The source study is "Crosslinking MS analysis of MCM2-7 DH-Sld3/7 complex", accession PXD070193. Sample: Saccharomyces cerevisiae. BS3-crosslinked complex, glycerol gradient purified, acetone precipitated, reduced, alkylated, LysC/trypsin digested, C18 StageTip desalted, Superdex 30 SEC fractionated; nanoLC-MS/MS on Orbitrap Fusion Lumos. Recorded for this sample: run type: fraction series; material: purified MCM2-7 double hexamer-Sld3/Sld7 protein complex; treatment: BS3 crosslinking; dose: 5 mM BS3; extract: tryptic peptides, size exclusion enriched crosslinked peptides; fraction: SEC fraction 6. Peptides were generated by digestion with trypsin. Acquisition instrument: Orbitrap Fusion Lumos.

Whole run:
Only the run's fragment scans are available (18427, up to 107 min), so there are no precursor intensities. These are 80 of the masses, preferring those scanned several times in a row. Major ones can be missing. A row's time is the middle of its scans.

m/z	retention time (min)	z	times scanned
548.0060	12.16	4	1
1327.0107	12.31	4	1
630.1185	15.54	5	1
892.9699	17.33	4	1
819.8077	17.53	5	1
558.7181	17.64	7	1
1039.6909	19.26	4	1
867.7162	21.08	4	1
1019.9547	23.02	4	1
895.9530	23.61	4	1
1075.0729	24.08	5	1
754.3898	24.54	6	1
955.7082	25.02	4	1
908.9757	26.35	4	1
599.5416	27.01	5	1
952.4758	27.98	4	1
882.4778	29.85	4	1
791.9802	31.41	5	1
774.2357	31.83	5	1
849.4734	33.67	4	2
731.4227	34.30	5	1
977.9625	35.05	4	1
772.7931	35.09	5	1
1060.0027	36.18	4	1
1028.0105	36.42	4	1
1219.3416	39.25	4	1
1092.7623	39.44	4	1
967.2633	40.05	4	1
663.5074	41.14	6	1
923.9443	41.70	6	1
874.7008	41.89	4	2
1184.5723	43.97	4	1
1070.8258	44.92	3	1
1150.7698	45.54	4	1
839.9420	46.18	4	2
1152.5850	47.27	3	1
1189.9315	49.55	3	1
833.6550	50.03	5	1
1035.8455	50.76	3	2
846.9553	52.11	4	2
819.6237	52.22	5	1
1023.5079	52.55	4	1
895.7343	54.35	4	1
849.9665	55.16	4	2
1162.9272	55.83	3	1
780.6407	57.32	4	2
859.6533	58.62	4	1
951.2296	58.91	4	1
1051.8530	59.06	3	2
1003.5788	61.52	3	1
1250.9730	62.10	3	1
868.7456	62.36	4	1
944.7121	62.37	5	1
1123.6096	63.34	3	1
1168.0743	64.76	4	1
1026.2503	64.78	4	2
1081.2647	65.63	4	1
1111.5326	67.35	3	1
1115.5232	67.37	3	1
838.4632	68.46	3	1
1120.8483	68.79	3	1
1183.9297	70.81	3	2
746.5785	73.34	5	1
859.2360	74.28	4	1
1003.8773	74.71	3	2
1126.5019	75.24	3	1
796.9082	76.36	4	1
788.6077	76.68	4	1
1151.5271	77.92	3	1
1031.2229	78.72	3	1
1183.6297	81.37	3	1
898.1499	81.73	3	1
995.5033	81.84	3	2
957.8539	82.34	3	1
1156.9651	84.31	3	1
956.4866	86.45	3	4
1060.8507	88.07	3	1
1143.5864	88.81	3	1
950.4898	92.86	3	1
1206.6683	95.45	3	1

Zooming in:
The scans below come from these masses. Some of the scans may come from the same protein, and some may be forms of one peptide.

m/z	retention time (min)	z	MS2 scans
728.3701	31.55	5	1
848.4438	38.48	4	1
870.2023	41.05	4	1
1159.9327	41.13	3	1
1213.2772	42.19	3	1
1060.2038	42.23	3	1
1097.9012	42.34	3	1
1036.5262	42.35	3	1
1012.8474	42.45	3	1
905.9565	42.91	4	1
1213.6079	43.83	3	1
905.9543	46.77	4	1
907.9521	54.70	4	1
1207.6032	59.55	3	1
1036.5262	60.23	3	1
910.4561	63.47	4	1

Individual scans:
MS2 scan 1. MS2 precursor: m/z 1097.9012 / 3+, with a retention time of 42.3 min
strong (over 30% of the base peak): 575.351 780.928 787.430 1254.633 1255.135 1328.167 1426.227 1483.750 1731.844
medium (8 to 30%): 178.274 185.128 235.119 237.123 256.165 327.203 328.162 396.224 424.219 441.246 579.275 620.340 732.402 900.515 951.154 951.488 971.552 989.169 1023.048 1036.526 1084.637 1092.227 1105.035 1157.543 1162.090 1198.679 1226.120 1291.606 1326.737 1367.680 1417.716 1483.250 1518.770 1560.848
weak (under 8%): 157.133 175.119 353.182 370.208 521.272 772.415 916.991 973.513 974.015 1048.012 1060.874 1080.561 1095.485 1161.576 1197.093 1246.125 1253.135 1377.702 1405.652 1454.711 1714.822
Proposed peptides:
- IAAANPVFGQYDVNRDPHQNIALPDSLLSR	0.98
Assigned peaks: [(175.119, "y(1) +R"), (575.351, "y(5)"), (787.430, "y(7) +PD"), (900.515, "y(8) +L"), (971.552, "y(9) +A"), (1084.637, "y(10) +I"), (1198.679, "y(11) +N"), (1326.737, "y(12) +Q"), (732.402, "y(13)(2+) +H"), (1560.848, "y(14) +P"), (780.928, "y(14)(2+)"), (973.513, "y(17)(2+) +NRD"), (1023.048, "y(18)(2+) +V"), (1080.561, "y(19)(2+) +D"), (1162.090, "y(20)(2+) +Y"), (1226.120, "y(21)(2+) +Q"), (1254.633, "y(22)(2+) +G"), (1328.167, "y(23)(2+) +F"), (1377.702, "y(24)(2+) +V"), (1426.227, "y(25)(2+) +P"), (1483.250, "y(26)(2+) +N"), (1518.770, "y(27)(2+) +A"), (1036.526, "y(28)(3+) +A"), (185.128, "b(2) +IA"), (256.165, "b(3) +A"), (327.203, "b(4) +A"), (441.246, "b(5) +N"), (1731.844, "b(16)"), (1253.135, "b(23)(2+)"), (772.415, "y(14)-17(2+)"), (1246.125, "y(22)-17(2+)"), (1417.716, "y(25)-17(2+)"), (424.219, "b(5)-17"), (521.272, "b(6)-17"), (620.340, "b(7)-17"), (1714.822, "b(16)-17"), (157.133, "a(2)"), (1092.227, "p-17(3+)"), (235.119, "internal PH"), (328.162, "internal AAAN"), (974.015, "y(17)(2+) M+1"), (1255.135, "y(22)(2+) M+1"), (1483.750, "y(26)(2+) M+1")]

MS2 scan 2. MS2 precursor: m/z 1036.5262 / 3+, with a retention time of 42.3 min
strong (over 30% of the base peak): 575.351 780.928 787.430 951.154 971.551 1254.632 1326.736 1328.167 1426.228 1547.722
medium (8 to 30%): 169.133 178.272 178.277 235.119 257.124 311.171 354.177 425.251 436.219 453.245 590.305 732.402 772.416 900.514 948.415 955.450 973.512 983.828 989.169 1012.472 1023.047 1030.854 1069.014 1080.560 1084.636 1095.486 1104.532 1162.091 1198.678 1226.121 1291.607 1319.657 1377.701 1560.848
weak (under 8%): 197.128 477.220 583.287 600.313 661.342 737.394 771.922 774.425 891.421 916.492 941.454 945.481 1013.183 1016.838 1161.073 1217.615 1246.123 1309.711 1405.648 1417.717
Relative to scan 1, this peptide measures about 184.12 Da lighter. Recurring here: scan 1's y(18)(2+), y(19)(2+), y(20)(2+), y(21)(2+), y(22)(2+), y(23)(2+), y(24)(2+) and y(25)(2+). Shifted by that mass, divided by the ion's charge: scan 1's b(5) to 257.124 (b(3) here), b(16) to 1547.722 (b(14) here), b(23)(2+) to 1161.073 (b(21)(2+) here).
Proposed peptides:
- AANPVFGQYDVNRDPHQNIALPDSLLSR	0.99
Assigned peaks: [(575.351, "y(5)"), (787.430, "y(7) +PD"), (900.514, "y(8) +L"), (971.551, "y(9) +A"), (1084.636, "y(10) +I"), (1198.678, "y(11) +N"), (1326.736, "y(12) +Q"), (732.402, "y(13)(2+) +H"), (1560.848, "y(14) +P"), (780.928, "y(14)(2+)"), (916.492, "y(16)(2+) +RD"), (973.512, "y(17)(2+) +N"), (1023.047, "y(18)(2+) +V"), (1080.560, "y(19)(2+) +D"), (1162.091, "y(20)(2+) +Y"), (1226.121, "y(21)(2+) +Q"), (1254.632, "y(22)(2+) +G"), (1328.167, "y(23)(2+) +F"), (1377.701, "y(24)(2+) +V"), (1426.228, "y(25)(2+) +P"), (951.154, "y(25)(3+)"), (989.169, "y(26)(3+) +N"), (257.124, "b(3) +AAN"), (354.177, "b(4) +P"), (453.245, "b(5) +V"), (600.313, "b(6) +F"), (1547.722, "b(14)"), (891.421, "b(16)(2+) +PH"), (955.450, "b(17)(2+) +Q"), (1012.472, "b(18)(2+) +N"), (1069.014, "b(19)(2+) +I"), (1104.532, "b(20)(2+) +A"), (1161.073, "b(21)(2+) +L"), (1309.711, "y(12)-17"), (771.922, "y(14)-18(2+)"), (772.416, "y(14)-17(2+)"), (1217.615, "y(21)-17(2+)"), (1246.123, "y(22)-17(2+)"), (1319.657, "y(23)-17(2+)"), (1417.717, "y(25)-17(2+)"), (436.219, "b(5)-17"), (583.287, "b(6)-17"), (425.251, "a(5)"), (1030.854, "p-17(3+)"), (169.133, "internal PV-28"), (197.128, "internal PV"), (235.119, "internal PH"), (311.171, "internal NPV"), (477.220, "internal PHQN"), (590.305, "internal PHQNI"), (661.342, "internal PHQNIA")]

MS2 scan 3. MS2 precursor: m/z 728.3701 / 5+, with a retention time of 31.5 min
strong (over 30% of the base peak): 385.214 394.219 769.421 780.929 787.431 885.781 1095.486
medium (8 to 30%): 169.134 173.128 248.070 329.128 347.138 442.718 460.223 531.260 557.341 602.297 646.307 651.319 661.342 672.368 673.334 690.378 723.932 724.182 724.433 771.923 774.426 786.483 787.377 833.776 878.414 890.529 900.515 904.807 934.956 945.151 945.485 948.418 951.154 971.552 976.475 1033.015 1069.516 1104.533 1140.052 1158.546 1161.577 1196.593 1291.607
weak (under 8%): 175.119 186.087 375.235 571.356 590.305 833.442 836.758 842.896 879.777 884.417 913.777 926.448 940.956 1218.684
Compared with scan 1, the neutral mass is about 346.13 Da heavier. The peaks in common include that scan's y(1), y(7), y(8), y(9) and y(14)(2+). Moved by the same mass: scan 1's b(2) to 531.260 (b(5) here), b(3) to 602.297 (b(6) here), b(4) to 673.334 (b(7) here), b(5) to 787.377 (b(8) here).
Proposed peptides:
- C[Carbamidomethyl]SVIAAANPVFGQYDVNRDPHQNIALPDSLLSR	0.99
Assigned peaks: [(175.119, "y(1) +R"), (375.235, "y(3) +LS"), (690.378, "y(6) +DSL"), (787.431, "y(7) +P"), (394.219, "y(7)(2+)"), (900.515, "y(8) +L"), (971.552, "y(9) +A"), (780.929, "y(14)(2+)"), (836.758, "y(22)(3+)"), (885.781, "y(23)(3+) +F"), (248.070, "b(2) +C[Carbamidomethyl]S"), (347.138, "b(3) +V"), (460.223, "b(4) +I"), (531.260, "b(5) +A"), (602.297, "b(6) +A"), (673.334, "b(7) +A"), (787.377, "b(8) +N"), (557.341, "y(5)-18"), (672.368, "y(6)-18"), (769.421, "y(7)-18"), (385.214, "y(7)-18(2+)"), (771.923, "y(14)-18(2+)"), (329.128, "b(3)-18"), (186.087, "internal AN"), (590.305, "internal PHQNI"), (661.342, "internal PHQNIA")]

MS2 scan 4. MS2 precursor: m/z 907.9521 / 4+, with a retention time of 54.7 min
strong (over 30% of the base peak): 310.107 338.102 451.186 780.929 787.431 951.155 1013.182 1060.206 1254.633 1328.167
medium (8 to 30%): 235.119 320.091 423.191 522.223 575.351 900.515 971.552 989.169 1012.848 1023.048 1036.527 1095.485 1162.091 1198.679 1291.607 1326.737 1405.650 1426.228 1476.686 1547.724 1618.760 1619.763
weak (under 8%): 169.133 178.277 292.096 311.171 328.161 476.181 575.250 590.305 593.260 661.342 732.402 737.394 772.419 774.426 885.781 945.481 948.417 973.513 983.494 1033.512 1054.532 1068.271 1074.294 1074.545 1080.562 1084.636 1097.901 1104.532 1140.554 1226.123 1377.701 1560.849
Relative to scan 3, the neutral mass is about 9.03 Da lighter. Shared peaks include that scan's y(7), y(8), y(9), y(14)(2+) and y(23)(3+). Shifted by that mass: scan 3's b(3) to 338.102, b(4) to 451.186, b(5) to 522.223, b(6) to 593.260.
Proposed peptides:
- C[Trioxidation]SVIAAANPVFGQYDVNRDPHQNIALPDSLLSR	0.85
Assigned peaks: [(575.351, "y(5)"), (787.431, "y(7) +PD"), (900.515, "y(8) +L"), (971.552, "y(9) +A"), (1084.636, "y(10) +I"), (1198.679, "y(11) +N"), (1326.737, "y(12) +Q"), (732.402, "y(13)(2+) +H"), (1560.849, "y(14) +P"), (780.929, "y(14)(2+)"), (973.513, "y(17)(2+) +NRD"), (1023.048, "y(18)(2+) +V"), (1080.562, "y(19)(2+) +D"), (1162.091, "y(20)(2+) +Y"), (1226.123, "y(21)(2+) +Q"), (1254.633, "y(22)(2+) +G"), (1328.167, "y(23)(2+) +F"), (885.781, "y(23)(3+)"), (1377.701, "y(24)(2+) +V"), (1426.228, "y(25)(2+) +P"), (951.155, "y(25)(3+)"), (989.169, "y(26)(3+) +N"), (1012.848, "y(27)(3+) +A"), (1036.527, "y(28)(3+) +A"), (1060.206, "y(29)(3+) +A"), (1097.901, "y(30)(3+) +I"), (338.102, "b(3) +C[Trioxidation]SV"), (451.186, "b(4) +I"), (522.223, "b(5) +A"), (593.260, "b(6) +A"), (772.419, "y(14)-17(2+)"), (320.091, "b(3)-18"), (575.250, "b(6)-18"), (310.107, "a(3)"), (423.191, "a(4)"), (235.119, "internal PH"), (311.171, "internal NPV"), (328.161, "internal AAAN"), (590.305, "internal PHQNI"), (661.342, "internal PHQNIA"), (1013.182, "y(27)(3+) M+1")]

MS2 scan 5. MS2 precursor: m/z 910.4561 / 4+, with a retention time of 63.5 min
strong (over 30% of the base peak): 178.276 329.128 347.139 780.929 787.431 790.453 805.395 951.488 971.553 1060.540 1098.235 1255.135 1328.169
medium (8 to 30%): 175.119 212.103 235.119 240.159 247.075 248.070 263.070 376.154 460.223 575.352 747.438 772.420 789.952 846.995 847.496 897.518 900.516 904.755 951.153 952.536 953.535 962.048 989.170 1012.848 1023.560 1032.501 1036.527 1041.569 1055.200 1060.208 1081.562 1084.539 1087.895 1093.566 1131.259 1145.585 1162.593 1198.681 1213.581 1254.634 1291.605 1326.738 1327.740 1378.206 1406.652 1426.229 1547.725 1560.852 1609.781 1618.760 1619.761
Against scan 3, this peptide measures about 0.98 Da heavier. The peaks in common include that scan's b(2), b(3), b(4), y(1), y(7), y(8), y(9) and y(14)(2+).
Proposed peptides:
- C[Carbamidomethyl]SVIAAAN[Deamidated]PVFGQYDVNRDPHQNIALPDSLLSR	0.65
- C[Carbamidomethyl]SVIAAANPVFGQYDVNRDPHQNIALPDSLLSR as its M+1 isotope	0.10
- C[Carbamidomethyl]SVIAAANPVFGQYDVN[Deamidated]RDPHQNIALPDSLLSR	0.05
Assigned peaks (top candidate): [(175.119, "y(1) +R"), (575.352, "y(5)"), (787.431, "y(7) +PD"), (900.516, "y(8) +L"), (971.553, "y(9) +A"), (1198.681, "y(11) +NI"), (1326.738, "y(12) +Q"), (1560.852, "y(14) +PH"), (780.929, "y(14)(2+)"), (1254.634, "y(22)(2+)"), (1328.169, "y(23)(2+) +F"), (1426.229, "y(25)(2+) +PV"), (951.153, "y(25)(3+)"), (1060.540, "y(29)(3+)"), (1098.235, "y(30)(3+) +I"), (1131.259, "y(31)(3+) +V"), (248.070, "b(2) +C[Carbamidomethyl]S"), (347.139, "b(3) +V"), (460.223, "b(4) +I"), (953.535, "y(9)-18"), (772.420, "y(14)-17(2+)"), (329.128, "b(3)-18"), (235.119, "internal PH"), (951.488, "y(25)(3+) M+1"), (1255.135, "y(22)(2+) M+1"), (1327.740, "y(12) M+1")]

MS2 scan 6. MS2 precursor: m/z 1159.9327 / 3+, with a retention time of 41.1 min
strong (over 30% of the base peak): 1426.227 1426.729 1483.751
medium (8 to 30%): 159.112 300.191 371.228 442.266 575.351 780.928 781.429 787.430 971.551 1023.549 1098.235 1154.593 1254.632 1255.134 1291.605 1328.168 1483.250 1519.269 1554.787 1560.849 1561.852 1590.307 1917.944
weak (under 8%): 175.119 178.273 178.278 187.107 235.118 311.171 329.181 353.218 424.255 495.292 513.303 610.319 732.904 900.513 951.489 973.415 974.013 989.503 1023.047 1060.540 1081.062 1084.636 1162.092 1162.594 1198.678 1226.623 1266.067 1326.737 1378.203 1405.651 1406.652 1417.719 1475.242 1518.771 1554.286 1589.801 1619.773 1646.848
Compared with scan 3, this peptide measures about 160.04 Da lighter. Recurring here: scan 3's y(1), y(7), y(8), y(9) and y(14)(2+). Shifted by that mass: scan 3's b(3) to 187.107 (b(2) here), b(4) to 300.191 (b(3) here), b(5) to 371.228 (b(4) here), b(6) to 442.266 (b(5) here), b(7) to 513.303 (b(6) here).
Proposed peptides:
- SVIAAANPVFGQYDVNRDPHQNIALPDSLLSR	0.99
Assigned peaks: [(175.119, "y(1) +R"), (575.351, "y(5)"), (787.430, "y(7) +PD"), (900.513, "y(8) +L"), (971.551, "y(9) +A"), (1084.636, "y(10) +I"), (1198.678, "y(11) +N"), (1326.737, "y(12) +Q"), (1560.849, "y(14) +PH"), (780.928, "y(14)(2+)"), (1023.047, "y(18)(2+)"), (1162.092, "y(20)(2+) +YD"), (1254.632, "y(22)(2+) +GQ"), (1328.168, "y(23)(2+) +F"), (1426.227, "y(25)(2+) +PV"), (1483.250, "y(26)(2+) +N"), (1518.771, "y(27)(2+) +A"), (1554.286, "y(28)(2+) +A"), (1589.801, "y(29)(2+) +A"), (187.107, "b(2) +SV"), (300.191, "b(3) +I"), (371.228, "b(4) +A"), (442.266, "b(5) +A"), (513.303, "b(6) +A"), (1917.944, "b(18)"), (1417.719, "y(25)-17(2+)"), (353.218, "b(4)-18"), (424.255, "b(5)-18"), (495.292, "b(6)-18"), (610.319, "b(7)-17"), (159.112, "a(2)"), (235.118, "internal PH"), (311.171, "internal NPV"), (781.429, "y(14)(2+) M+1"), (1023.549, "y(18)(2+) M+1"), (1162.594, "y(20)(2+) M+1"), (1255.134, "y(22)(2+) M+1"), (1426.729, "y(25)(2+) M+1"), (1554.787, "y(28)(2+) M+1"), (1561.852, "y(14) M+1")]

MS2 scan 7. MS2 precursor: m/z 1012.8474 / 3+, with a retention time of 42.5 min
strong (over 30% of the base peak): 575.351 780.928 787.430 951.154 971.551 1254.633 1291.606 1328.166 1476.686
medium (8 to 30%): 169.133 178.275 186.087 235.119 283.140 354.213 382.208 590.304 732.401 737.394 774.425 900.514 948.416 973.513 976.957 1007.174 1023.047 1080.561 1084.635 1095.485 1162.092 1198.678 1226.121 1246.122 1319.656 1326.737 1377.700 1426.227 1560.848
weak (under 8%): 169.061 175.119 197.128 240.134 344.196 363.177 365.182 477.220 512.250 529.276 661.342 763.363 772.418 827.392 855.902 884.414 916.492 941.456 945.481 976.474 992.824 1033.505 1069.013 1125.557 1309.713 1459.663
Relative to scan 2, the neutral mass is about 71.04 Da lighter. The peaks in common include scan 2's y(19)(2+), y(20)(2+), y(21)(2+), y(22)(2+), y(23)(2+), y(24)(2+), y(25)(2+) and y(25)(3+). Shifted by that mass: that scan's b(3) to 186.087 (b(2) here), b(4) to 283.140 (b(3) here), b(5) to 382.208 (b(4) here), b(6) to 529.276 (b(5) here), b(14) to 1476.686 (b(13) here).
Proposed peptides:
- ANPVFGQYDVNRDPHQNIALPDSLLSR	0.99
Assigned peaks: [(175.119, "y(1) +R"), (575.351, "y(5)"), (787.430, "y(7) +PD"), (900.514, "y(8) +L"), (971.551, "y(9) +A"), (1084.635, "y(10) +I"), (1198.678, "y(11) +N"), (1326.737, "y(12) +Q"), (732.401, "y(13)(2+) +H"), (1560.848, "y(14) +P"), (780.928, "y(14)(2+)"), (916.492, "y(16)(2+) +RD"), (973.513, "y(17)(2+) +N"), (1023.047, "y(18)(2+) +V"), (1080.561, "y(19)(2+) +D"), (1162.092, "y(20)(2+) +Y"), (1226.121, "y(21)(2+) +Q"), (1254.633, "y(22)(2+) +G"), (1328.166, "y(23)(2+) +F"), (1377.700, "y(24)(2+) +V"), (1426.227, "y(25)(2+) +P"), (951.154, "y(25)(3+)"), (186.087, "b(2) +AN"), (283.140, "b(3) +P"), (382.208, "b(4) +V"), (529.276, "b(5) +F"), (1476.686, "b(13)"), (855.902, "b(15)(2+) +PH"), (976.957, "b(17)(2+) +QN"), (1033.505, "b(18)(2+) +I"), (1069.013, "b(19)(2+) +A"), (1125.557, "b(20)(2+) +L"), (1309.713, "y(12)-17"), (772.418, "y(14)-17(2+)"), (1246.122, "y(22)-17(2+)"), (1319.656, "y(23)-17(2+)"), (169.061, "b(2)-17"), (365.182, "b(4)-17"), (512.250, "b(5)-17"), (1459.663, "b(13)-17"), (354.213, "a(4)"), (1007.174, "p-17(3+)"), (169.133, "internal PV-28"), (197.128, "internal PV"), (235.119, "internal PH"), (344.196, "internal PVF"), (363.177, "internal PHQ"), (477.220, "internal PHQN"), (590.304, "internal PHQNI"), (661.342, "internal PHQNIA")]

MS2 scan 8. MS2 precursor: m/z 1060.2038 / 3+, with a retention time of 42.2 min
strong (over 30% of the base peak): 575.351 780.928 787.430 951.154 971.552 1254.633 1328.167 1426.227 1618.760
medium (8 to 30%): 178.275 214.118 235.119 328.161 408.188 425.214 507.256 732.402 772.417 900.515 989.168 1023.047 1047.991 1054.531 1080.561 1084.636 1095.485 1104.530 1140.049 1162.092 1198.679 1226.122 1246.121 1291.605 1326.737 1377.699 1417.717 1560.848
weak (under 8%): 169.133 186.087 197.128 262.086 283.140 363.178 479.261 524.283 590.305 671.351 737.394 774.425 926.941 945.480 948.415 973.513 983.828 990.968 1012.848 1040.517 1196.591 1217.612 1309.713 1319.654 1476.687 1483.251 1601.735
Relative to scan 2, the neutral mass is about 71.03 Da heavier. Recurring here: that scan's y(19)(2+), y(20)(2+), y(21)(2+), y(22)(2+), y(23)(2+), y(24)(2+), y(25)(2+) and y(26)(3+). Shifted by that mass: that scan's b(3) to 328.161 (b(4) here), b(4) to 425.214 (b(5) here), b(5) to 524.283 (b(6) here), b(6) to 671.351 (b(7) here), b(14) to 1618.760 (b(15) here).
Proposed peptides:
- AAANPVFGQYDVNRDPHQNIALPDSLLSR	0.98
Assigned peaks: [(575.351, "y(5)"), (787.430, "y(7) +PD"), (900.515, "y(8) +L"), (971.552, "y(9) +A"), (1084.636, "y(10) +I"), (1198.679, "y(11) +N"), (1326.737, "y(12) +Q"), (732.402, "y(13)(2+) +H"), (1560.848, "y(14) +P"), (780.928, "y(14)(2+)"), (973.513, "y(17)(2+) +NRD"), (1023.047, "y(18)(2+) +V"), (1080.561, "y(19)(2+) +D"), (1162.092, "y(20)(2+) +Y"), (1226.122, "y(21)(2+) +Q"), (1254.633, "y(22)(2+) +G"), (1328.167, "y(23)(2+) +F"), (1377.699, "y(24)(2+) +V"), (1426.227, "y(25)(2+) +P"), (1483.251, "y(26)(2+) +N"), (989.168, "y(26)(3+)"), (1012.848, "y(27)(3+) +A"), (214.118, "b(3) +AAA"), (328.161, "b(4) +N"), (425.214, "b(5) +P"), (524.283, "b(6) +V"), (671.351, "b(7) +F"), (1618.760, "b(15)"), (926.941, "b(17)(2+) +PH"), (990.968, "b(18)(2+) +Q"), (1047.991, "b(19)(2+) +N"), (1104.530, "b(20)(2+) +I"), (1140.049, "b(21)(2+) +A"), (1196.591, "b(22)(2+) +L"), (1309.713, "y(12)-17"), (772.417, "y(14)-17(2+)"), (1217.612, "y(21)-17(2+)"), (1246.121, "y(22)-17(2+)"), (1319.654, "y(23)-17(2+)"), (1417.717, "y(25)-17(2+)"), (408.188, "b(5)-17"), (507.256, "b(6)-17"), (1601.735, "b(15)-17"), (1054.531, "p-17(3+)"), (169.133, "internal PV-28"), (186.087, "internal AN"), (197.128, "internal PV"), (235.119, "internal PH"), (283.140, "internal ANP"), (363.178, "internal PHQ"), (590.305, "internal PHQNI")]

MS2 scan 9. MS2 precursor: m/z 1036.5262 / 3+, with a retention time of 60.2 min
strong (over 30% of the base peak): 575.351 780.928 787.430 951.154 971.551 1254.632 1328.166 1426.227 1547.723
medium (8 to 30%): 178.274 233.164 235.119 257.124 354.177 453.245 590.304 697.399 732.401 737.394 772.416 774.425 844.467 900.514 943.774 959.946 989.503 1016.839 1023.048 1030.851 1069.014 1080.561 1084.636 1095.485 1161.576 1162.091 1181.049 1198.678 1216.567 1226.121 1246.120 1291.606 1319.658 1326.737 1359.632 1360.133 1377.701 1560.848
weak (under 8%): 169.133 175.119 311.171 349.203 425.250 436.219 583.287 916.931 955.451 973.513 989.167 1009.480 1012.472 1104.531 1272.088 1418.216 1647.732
The same precursor as scan 2, but 18 min later. Recurring here: scan 2's y(20)(2+), y(21)(2+), y(22)(2+), y(23)(2+), y(24)(2+), y(25)(2+), y(25)(3+) and y(26)(3+).
Proposed peptides:
- AANPVFGQYDVNRDPHQNIALPDSLLSR	0.98
Assigned peaks: [(175.119, "y(1) +R"), (575.351, "y(5)"), (787.430, "y(7) +PD"), (900.514, "y(8) +L"), (971.551, "y(9) +A"), (1084.636, "y(10) +I"), (1198.678, "y(11) +N"), (1326.737, "y(12) +Q"), (732.401, "y(13)(2+) +H"), (1560.848, "y(14) +P"), (780.928, "y(14)(2+)"), (973.513, "y(17)(2+) +NRD"), (1023.048, "y(18)(2+) +V"), (1080.561, "y(19)(2+) +D"), (1162.091, "y(20)(2+) +Y"), (1226.121, "y(21)(2+) +Q"), (1254.632, "y(22)(2+) +G"), (1328.166, "y(23)(2+) +F"), (1377.701, "y(24)(2+) +V"), (1426.227, "y(25)(2+) +P"), (951.154, "y(25)(3+)"), (989.167, "y(26)(3+) +N"), (257.124, "b(3) +AAN"), (354.177, "b(4) +P"), (453.245, "b(5) +V"), (1547.723, "b(14)"), (955.451, "b(17)(2+) +PHQ"), (1012.472, "b(18)(2+) +N"), (1069.014, "b(19)(2+) +I"), (1104.531, "b(20)(2+) +A"), (772.416, "y(14)-17(2+)"), (1246.120, "y(22)-17(2+)"), (1319.658, "y(23)-17(2+)"), (436.219, "b(5)-17"), (583.287, "b(6)-17"), (425.250, "a(5)"), (1030.851, "p-17(3+)"), (235.119, "internal PH"), (311.171, "internal NPV"), (590.304, "internal PHQNI"), (989.503, "y(26)(3+) M+1")]

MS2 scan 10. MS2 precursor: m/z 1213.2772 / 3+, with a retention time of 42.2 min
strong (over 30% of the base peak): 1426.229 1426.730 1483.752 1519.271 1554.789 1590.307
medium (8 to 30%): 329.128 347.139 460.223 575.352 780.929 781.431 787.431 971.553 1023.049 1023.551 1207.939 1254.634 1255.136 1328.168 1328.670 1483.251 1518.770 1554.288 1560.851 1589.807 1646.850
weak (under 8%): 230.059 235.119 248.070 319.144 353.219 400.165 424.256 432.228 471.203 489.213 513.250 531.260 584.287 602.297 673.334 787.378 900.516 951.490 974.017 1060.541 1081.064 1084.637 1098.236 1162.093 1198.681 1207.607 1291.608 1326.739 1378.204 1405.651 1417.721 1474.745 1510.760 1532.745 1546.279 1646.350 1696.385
The same neutral mass as scan 3, at another charge, but 11 min later. The peaks in common include scan 3's b(5), b(6), b(7), b(8), y(7), y(8), y(9) and y(14)(2+).
Proposed peptides:
- C[Carbamidomethyl]SVIAAANPVFGQYDVNRDPHQNIALPDSLLSR	0.99
Assigned peaks: [(575.352, "y(5)"), (787.431, "y(7) +PD"), (900.516, "y(8) +L"), (971.553, "y(9) +A"), (1084.637, "y(10) +I"), (1198.681, "y(11) +N"), (1326.739, "y(12) +Q"), (1560.851, "y(14) +PH"), (780.929, "y(14)(2+)"), (1023.049, "y(18)(2+)"), (1162.093, "y(20)(2+) +YD"), (1254.634, "y(22)(2+) +GQ"), (1328.168, "y(23)(2+) +F"), (1483.251, "y(26)(2+) +NPV"), (1518.770, "y(27)(2+) +A"), (1554.288, "y(28)(2+) +A"), (1589.807, "y(29)(2+) +A"), (1646.350, "y(30)(2+) +I"), (248.070, "b(2) +C[Carbamidomethyl]S"), (347.139, "b(3) +V"), (460.223, "b(4) +I"), (531.260, "b(5) +A"), (602.297, "b(6) +A"), (673.334, "b(7) +A"), (787.378, "b(8) +N"), (1417.721, "y(25)-17(2+)"), (230.059, "b(2)-18"), (329.128, "b(3)-18"), (513.250, "b(5)-18"), (584.287, "b(6)-18"), (319.144, "a(3)"), (432.228, "a(4)"), (1207.607, "p-17(3+)"), (235.119, "internal PH"), (781.431, "y(14)(2+) M+1"), (1023.551, "y(18)(2+) M+1"), (1255.136, "y(22)(2+) M+1"), (1328.670, "y(23)(2+) M+1"), (1483.752, "y(26)(2+) M+1"), (1519.271, "y(27)(2+) M+1"), (1554.789, "y(28)(2+) M+1")]

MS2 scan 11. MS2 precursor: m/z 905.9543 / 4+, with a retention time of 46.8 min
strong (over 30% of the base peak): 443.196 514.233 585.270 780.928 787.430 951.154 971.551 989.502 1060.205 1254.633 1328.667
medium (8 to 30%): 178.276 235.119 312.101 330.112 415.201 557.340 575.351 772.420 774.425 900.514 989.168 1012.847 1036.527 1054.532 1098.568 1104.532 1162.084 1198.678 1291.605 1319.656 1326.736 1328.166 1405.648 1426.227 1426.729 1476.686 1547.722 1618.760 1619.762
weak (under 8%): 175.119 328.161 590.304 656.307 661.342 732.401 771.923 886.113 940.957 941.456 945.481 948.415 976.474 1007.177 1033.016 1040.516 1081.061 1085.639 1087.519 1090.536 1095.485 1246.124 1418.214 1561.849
Against scan 10, the neutral mass is about 17.02 Da lighter. Recurring here: scan 10's y(8), y(9), y(11), y(12), y(14)(2+), y(20)(2+), y(22)(2+) and y(23)(2+). Moved by the same mass: scan 10's b(3) to 330.112, b(4) to 443.196, b(5) to 514.233, b(6) to 585.270, b(7) to 656.307.
Proposed peptides:
- C[Pyro-carbamidomethyl]SVIAAANPVFGQYDVNRDPHQNIALPDSLLSR	0.70
Assigned peaks: [(175.119, "y(1) +R"), (575.351, "y(5)"), (787.430, "y(7) +PD"), (900.514, "y(8) +L"), (971.551, "y(9) +A"), (1198.678, "y(11) +NI"), (1326.736, "y(12) +Q"), (732.401, "y(13)(2+) +H"), (780.928, "y(14)(2+) +P"), (1162.084, "y(20)(2+)"), (1254.633, "y(22)(2+) +GQ"), (1328.166, "y(23)(2+) +F"), (1426.227, "y(25)(2+) +PV"), (951.154, "y(25)(3+)"), (989.168, "y(26)(3+) +N"), (1012.847, "y(27)(3+) +A"), (1036.527, "y(28)(3+) +A"), (1060.205, "y(29)(3+) +A"), (330.112, "b(3) +C[Pyro-carbamidomethyl]SV"), (443.196, "b(4) +I"), (514.233, "b(5) +A"), (585.270, "b(6) +A"), (656.307, "b(7) +A"), (557.340, "y(5)-18"), (771.923, "y(14)-18(2+)"), (772.420, "y(14)-17(2+)"), (1246.124, "y(22)-17(2+)"), (1319.656, "y(23)-17(2+)"), (312.101, "b(3)-18"), (415.201, "a(4)"), (235.119, "internal PH"), (328.161, "internal AAAN"), (590.304, "internal PHQNI"), (661.342, "internal PHQNIA"), (989.502, "y(26)(3+) M+1"), (1328.667, "y(23)(2+) M+1"), (1426.729, "y(25)(2+) M+1")]

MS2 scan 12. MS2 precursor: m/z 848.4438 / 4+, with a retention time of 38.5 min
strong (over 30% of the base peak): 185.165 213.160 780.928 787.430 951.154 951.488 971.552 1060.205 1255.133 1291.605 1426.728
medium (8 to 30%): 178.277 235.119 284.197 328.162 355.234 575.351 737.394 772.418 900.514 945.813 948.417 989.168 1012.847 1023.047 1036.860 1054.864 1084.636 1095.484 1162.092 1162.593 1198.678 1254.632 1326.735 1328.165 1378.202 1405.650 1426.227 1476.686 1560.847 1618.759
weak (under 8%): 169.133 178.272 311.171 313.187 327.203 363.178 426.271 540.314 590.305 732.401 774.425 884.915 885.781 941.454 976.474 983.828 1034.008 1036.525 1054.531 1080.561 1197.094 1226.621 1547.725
Against scan 6, the neutral mass is about 87.03 Da lighter. Shared peaks include scan 6's y(12), y(14), y(14)(2+), y(18)(2+), y(20)(2+), y(22)(2+), y(23)(2+) and y(25)(2+). Moved by the same mass: scan 6's b(3) to 213.160 (b(2) here), b(4) to 284.197 (b(3) here), b(5) to 355.234 (b(4) here), b(6) to 426.271 (b(5) here).
Proposed peptides:
- VIAAANPVFGQYDVNRDPHQNIALPDSLLSR	0.99
Assigned peaks: [(575.351, "y(5)"), (787.430, "y(7) +PD"), (900.514, "y(8) +L"), (971.552, "y(9) +A"), (1084.636, "y(10) +I"), (1198.678, "y(11) +N"), (1326.735, "y(12) +Q"), (732.401, "y(13)(2+) +H"), (1560.847, "y(14) +P"), (780.928, "y(14)(2+)"), (1023.047, "y(18)(2+)"), (1080.561, "y(19)(2+) +D"), (1162.092, "y(20)(2+) +Y"), (1254.632, "y(22)(2+) +GQ"), (1328.165, "y(23)(2+) +F"), (885.781, "y(23)(3+)"), (1426.227, "y(25)(2+) +PV"), (951.154, "y(25)(3+)"), (989.168, "y(26)(3+) +N"), (1012.847, "y(27)(3+) +A"), (1036.525, "y(28)(3+) +A"), (1060.205, "y(29)(3+) +A"), (213.160, "b(2) +VI"), (284.197, "b(3) +A"), (355.234, "b(4) +A"), (426.271, "b(5) +A"), (540.314, "b(6) +N"), (772.418, "y(14)-17(2+)"), (185.165, "a(2)"), (235.119, "internal PH"), (311.171, "internal NPV"), (327.203, "internal IAAA"), (328.162, "internal AAAN"), (363.178, "internal PHQ"), (590.305, "internal PHQNI"), (951.488, "y(25)(3+) M+1"), (1036.860, "y(28)(3+) M+1"), (1162.593, "y(20)(2+) M+1"), (1255.133, "y(22)(2+) M+1"), (1426.728, "y(25)(2+) M+1")]

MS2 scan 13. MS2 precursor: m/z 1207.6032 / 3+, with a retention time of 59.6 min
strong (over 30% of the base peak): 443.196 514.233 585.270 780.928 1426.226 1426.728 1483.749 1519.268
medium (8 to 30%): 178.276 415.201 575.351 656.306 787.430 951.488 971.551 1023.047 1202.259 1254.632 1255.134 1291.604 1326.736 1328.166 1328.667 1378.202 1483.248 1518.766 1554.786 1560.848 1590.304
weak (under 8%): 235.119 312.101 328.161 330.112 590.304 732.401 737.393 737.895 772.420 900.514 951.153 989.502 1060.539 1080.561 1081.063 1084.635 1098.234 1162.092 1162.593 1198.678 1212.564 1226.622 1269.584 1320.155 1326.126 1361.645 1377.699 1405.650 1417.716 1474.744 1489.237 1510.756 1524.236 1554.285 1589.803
Against scan 10, the neutral mass is about 17.02 Da lighter. Recurring here: scan 10's y(18)(2+), y(20)(2+), y(22)(2+), y(23)(2+), y(26)(2+), y(27)(2+), y(28)(2+) and y(29)(2+). Shifted by that mass: scan 10's b(3) to 330.112, b(4) to 443.196, b(5) to 514.233, b(6) to 585.270, b(7) to 656.306.
Proposed peptides:
- C[Pyro-carbamidomethyl]SVIAAANPVFGQYDVNRDPHQNIALPDSLLSR	0.70
Assigned peaks: [(575.351, "y(5)"), (787.430, "y(7) +PD"), (900.514, "y(8) +L"), (971.551, "y(9) +A"), (1084.635, "y(10) +I"), (1198.678, "y(11) +N"), (1326.736, "y(12) +Q"), (732.401, "y(13)(2+) +H"), (1560.848, "y(14) +P"), (780.928, "y(14)(2+)"), (1023.047, "y(18)(2+)"), (1080.561, "y(19)(2+) +D"), (1162.092, "y(20)(2+) +Y"), (1254.632, "y(22)(2+) +GQ"), (1328.166, "y(23)(2+) +F"), (1377.699, "y(24)(2+) +V"), (1426.226, "y(25)(2+) +P"), (1483.248, "y(26)(2+) +N"), (1518.766, "y(27)(2+) +A"), (1554.285, "y(28)(2+) +A"), (1589.803, "y(29)(2+) +A"), (330.112, "b(3) +C[Pyro-carbamidomethyl]SV"), (443.196, "b(4) +I"), (514.233, "b(5) +A"), (585.270, "b(6) +A"), (656.306, "b(7) +A"), (772.420, "y(14)-17(2+)"), (1474.744, "y(26)-17(2+)"), (312.101, "b(3)-18"), (415.201, "a(4)"), (235.119, "internal PH"), (328.161, "internal AAAN"), (590.304, "internal PHQNI"), (1081.063, "y(19)(2+) M+1"), (1162.593, "y(20)(2+) M+1"), (1255.134, "y(22)(2+) M+1"), (1328.667, "y(23)(2+) M+1"), (1378.202, "y(24)(2+) M+1"), (1426.728, "y(25)(2+) M+1"), (1483.749, "y(26)(2+) M+1"), (1519.268, "y(27)(2+) M+1"), (1590.304, "y(29)(2+) M+1")]

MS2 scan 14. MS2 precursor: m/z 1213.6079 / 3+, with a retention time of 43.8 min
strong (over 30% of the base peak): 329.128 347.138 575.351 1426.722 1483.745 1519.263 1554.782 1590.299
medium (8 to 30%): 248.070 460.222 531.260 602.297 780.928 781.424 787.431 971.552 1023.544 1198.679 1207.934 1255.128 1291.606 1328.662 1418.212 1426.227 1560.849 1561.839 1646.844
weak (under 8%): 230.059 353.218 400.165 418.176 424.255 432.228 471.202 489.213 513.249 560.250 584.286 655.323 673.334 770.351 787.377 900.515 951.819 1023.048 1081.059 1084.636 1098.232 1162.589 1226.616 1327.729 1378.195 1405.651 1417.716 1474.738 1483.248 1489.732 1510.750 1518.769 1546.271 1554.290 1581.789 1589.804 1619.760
Compared with scan 3, this peptide measures about 0.99 Da heavier. Recurring here: scan 3's b(4), b(5), b(6), b(7), b(8), y(7), y(8) and y(9). Moved by the same mass, divided by the ion's charge: that scan's y(14)(2+) to 781.424.
Proposed peptides:
- C[Carbamidomethyl]SVIAAANPVFGQYDVNRDPHQ[Deamidated]NIALPDSLLSR	0.85
- C[Carbamidomethyl]SVIAAANPVFGQYDVN[Deamidated]RDPHQNIALPDSLLSR	0.05
Localization is not certain.
Assigned peaks (top candidate): [(575.351, "y(5)"), (787.431, "y(7) +PD"), (900.515, "y(8) +L"), (971.552, "y(9) +A"), (1084.636, "y(10) +I"), (1198.679, "y(11) +N"), (1327.729, "y(12) +Q[Deamidated]"), (1561.839, "y(14) +PH"), (781.424, "y(14)(2+)"), (1023.544, "y(18)(2+)"), (1081.059, "y(19)(2+) +D"), (1162.589, "y(20)(2+) +Y"), (1226.616, "y(21)(2+) +Q"), (1255.128, "y(22)(2+) +G"), (1328.662, "y(23)(2+) +F"), (1378.195, "y(24)(2+) +V"), (1426.722, "y(25)(2+) +P"), (1483.745, "y(26)(2+) +N"), (1519.263, "y(27)(2+) +A"), (1554.782, "y(28)(2+) +A"), (1590.299, "y(29)(2+) +A"), (1646.844, "y(30)(2+) +I"), (1098.232, "y(30)(3+)"), (248.070, "b(2) +C[Carbamidomethyl]S"), (347.138, "b(3) +V"), (460.222, "b(4) +I"), (531.260, "b(5) +A"), (602.297, "b(6) +A"), (673.334, "b(7) +A"), (787.377, "b(8) +N"), (1417.716, "y(25)-18(2+)"), (1418.212, "y(25)-17(2+)"), (1474.738, "y(26)-18(2+)"), (1510.750, "y(27)-17(2+)"), (1546.271, "y(28)-17(2+)"), (1581.789, "y(29)-17(2+)"), (230.059, "b(2)-18"), (329.128, "b(3)-18"), (513.249, "b(5)-18"), (584.286, "b(6)-18"), (655.323, "b(7)-18"), (770.351, "b(8)-17"), (432.228, "a(4)"), (1207.934, "p-17(3+)")]

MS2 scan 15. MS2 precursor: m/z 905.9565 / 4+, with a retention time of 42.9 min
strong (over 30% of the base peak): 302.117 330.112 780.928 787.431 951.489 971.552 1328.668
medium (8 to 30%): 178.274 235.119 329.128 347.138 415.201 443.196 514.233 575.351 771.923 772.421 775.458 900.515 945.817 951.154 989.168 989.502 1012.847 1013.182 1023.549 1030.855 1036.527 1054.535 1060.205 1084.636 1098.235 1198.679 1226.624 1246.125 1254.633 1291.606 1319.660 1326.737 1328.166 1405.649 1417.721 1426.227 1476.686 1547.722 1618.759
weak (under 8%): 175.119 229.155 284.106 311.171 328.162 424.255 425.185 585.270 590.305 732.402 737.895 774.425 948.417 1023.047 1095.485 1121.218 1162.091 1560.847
Compared with scan 10, this peptide measures about 17.01 Da lighter. Recurring here: that scan's y(11), y(12), y(14), y(14)(2+), y(18)(2+), y(20)(2+), y(22)(2+) and y(23)(2+). Shifted by that mass: that scan's b(6) to 585.270.
Proposed peptides:
- C[Pyro-carbamidomethyl]SVIAAANPVFGQYDVNRDPHQNIALPDSLLSR	0.70
Assigned peaks: [(175.119, "y(1) +R"), (575.351, "y(5)"), (787.431, "y(7) +PD"), (900.515, "y(8) +L"), (971.552, "y(9) +A"), (1084.636, "y(10) +I"), (1198.679, "y(11) +N"), (1326.737, "y(12) +Q"), (732.402, "y(13)(2+) +H"), (1560.847, "y(14) +P"), (780.928, "y(14)(2+)"), (1023.047, "y(18)(2+)"), (1162.091, "y(20)(2+) +YD"), (1254.633, "y(22)(2+) +GQ"), (1328.166, "y(23)(2+) +F"), (1426.227, "y(25)(2+) +PV"), (951.154, "y(25)(3+)"), (989.168, "y(26)(3+) +N"), (1012.847, "y(27)(3+) +A"), (1036.527, "y(28)(3+) +A"), (1060.205, "y(29)(3+) +A"), (330.112, "b(3) +C[Pyro-carbamidomethyl]SV"), (443.196, "b(4) +I"), (514.233, "b(5) +A"), (585.270, "b(6) +A"), (771.923, "y(14)-18(2+)"), (772.421, "y(14)-17(2+)"), (1246.125, "y(22)-17(2+)"), (1319.660, "y(23)-17(2+)"), (1417.721, "y(25)-17(2+)"), (425.185, "b(4)-18"), (302.117, "a(3)"), (415.201, "a(4)"), (235.119, "internal PH"), (311.171, "internal NPV"), (328.162, "internal AAAN"), (590.305, "internal PHQNI"), (951.489, "y(25)(3+) M+1"), (989.502, "y(26)(3+) M+1"), (1013.182, "y(27)(3+) M+1"), (1023.549, "y(18)(2+) M+1"), (1328.668, "y(23)(2+) M+1")]

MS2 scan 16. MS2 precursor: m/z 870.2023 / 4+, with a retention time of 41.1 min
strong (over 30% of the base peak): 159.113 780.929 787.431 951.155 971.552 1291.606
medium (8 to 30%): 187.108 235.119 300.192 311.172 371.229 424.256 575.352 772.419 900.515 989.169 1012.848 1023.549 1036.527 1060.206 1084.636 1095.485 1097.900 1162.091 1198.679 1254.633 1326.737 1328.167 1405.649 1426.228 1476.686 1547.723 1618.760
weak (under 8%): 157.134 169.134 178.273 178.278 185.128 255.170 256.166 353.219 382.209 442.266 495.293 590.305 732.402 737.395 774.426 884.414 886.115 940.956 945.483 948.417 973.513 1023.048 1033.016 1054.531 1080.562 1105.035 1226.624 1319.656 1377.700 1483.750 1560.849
Same neutral mass as scan 6, in a different charge state and at about the same time. The peaks in common include that scan's y(12), y(14), y(14)(2+), y(18)(2+), y(20)(2+), y(22)(2+), y(23)(2+) and y(25)(2+).
Proposed peptides:
- SVIAAANPVFGQYDVNRDPHQNIALPDSLLSR	0.99
Assigned peaks: [(575.352, "y(5)"), (787.431, "y(7) +PD"), (900.515, "y(8) +L"), (971.552, "y(9) +A"), (1084.636, "y(10) +I"), (1198.679, "y(11) +N"), (1326.737, "y(12) +Q"), (732.402, "y(13)(2+) +H"), (1560.849, "y(14) +P"), (780.929, "y(14)(2+)"), (973.513, "y(17)(2+) +NRD"), (1023.048, "y(18)(2+) +V"), (1080.562, "y(19)(2+) +D"), (1162.091, "y(20)(2+) +Y"), (1254.633, "y(22)(2+) +GQ"), (1328.167, "y(23)(2+) +F"), (1377.700, "y(24)(2+) +V"), (1426.228, "y(25)(2+) +P"), (951.155, "y(25)(3+)"), (989.169, "y(26)(3+) +N"), (1012.848, "y(27)(3+) +A"), (1036.527, "y(28)(3+) +A"), (1060.206, "y(29)(3+) +A"), (1097.900, "y(30)(3+) +I"), (187.108, "b(2) +SV"), (300.192, "b(3) +I"), (371.229, "b(4) +A"), (442.266, "b(5) +A"), (772.419, "y(14)-17(2+)"), (1319.656, "y(23)-17(2+)"), (353.219, "b(4)-18"), (424.256, "b(5)-18"), (495.293, "b(6)-18"), (159.113, "a(2)"), (157.134, "internal IA-28"), (185.128, "internal IA"), (235.119, "internal PH"), (256.166, "internal IAA"), (311.172, "internal NPV"), (382.209, "internal ANPV"), (590.305, "internal PHQNI"), (1023.549, "y(18)(2+) M+1")]

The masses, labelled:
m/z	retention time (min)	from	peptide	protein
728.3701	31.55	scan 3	C[Carbamidomethyl]SVIAAANPVFGQYDVNRDPHQNIALPDSLLSR	MCM3
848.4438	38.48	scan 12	VIAAANPVFGQYDVNRDPHQNIALPDSLLSR	MCM3
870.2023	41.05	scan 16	SVIAAANPVFGQYDVNRDPHQNIALPDSLLSR	MCM3
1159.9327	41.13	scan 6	SVIAAANPVFGQYDVNRDPHQNIALPDSLLSR	MCM3
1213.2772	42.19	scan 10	C[Carbamidomethyl]SVIAAANPVFGQYDVNRDPHQNIALPDSLLSR	MCM3
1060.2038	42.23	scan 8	AAANPVFGQYDVNRDPHQNIALPDSLLSR	MCM3
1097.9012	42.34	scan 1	IAAANPVFGQYDVNRDPHQNIALPDSLLSR	MCM3
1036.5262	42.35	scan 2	AANPVFGQYDVNRDPHQNIALPDSLLSR	MCM3
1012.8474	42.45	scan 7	ANPVFGQYDVNRDPHQNIALPDSLLSR	MCM3
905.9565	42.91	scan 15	C[Pyro-carbamidomethyl]SVIAAANPVFGQYDVNRDPHQNIALPDSLLSR (uncertain)	MCM3, if the peptide is right
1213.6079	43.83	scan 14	C[Carbamidomethyl]SVIAAANPVFGQYDVNRDPHQ[Deamidated]NIALPDSLLSR (site uncertain)	MCM3
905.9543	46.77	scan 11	C[Pyro-carbamidomethyl]SVIAAANPVFGQYDVNRDPHQNIALPDSLLSR (uncertain)	MCM3, if the peptide is right
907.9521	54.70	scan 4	C[Trioxidation]SVIAAANPVFGQYDVNRDPHQNIALPDSLLSR	MCM3
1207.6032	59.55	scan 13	C[Pyro-carbamidomethyl]SVIAAANPVFGQYDVNRDPHQNIALPDSLLSR (uncertain)	MCM3, if the peptide is right
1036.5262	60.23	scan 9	AANPVFGQYDVNRDPHQNIALPDSLLSR	MCM3
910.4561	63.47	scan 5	C[Carbamidomethyl]SVIAAAN[Deamidated]PVFGQYDVNRDPHQNIALPDSLLSR (uncertain)	MCM3, if the peptide is right

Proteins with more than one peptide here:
- Scans 1, 2, 3, 4, 6, 7, 8, 9, 10, 12, 14 and 16: 7 peptides of DNA replication licensing factor MCM3 (MCM3, P24279). These scans cover residues 510-542 of its 971 residues. Scans 5, 11, 13 and 15 may belong here too.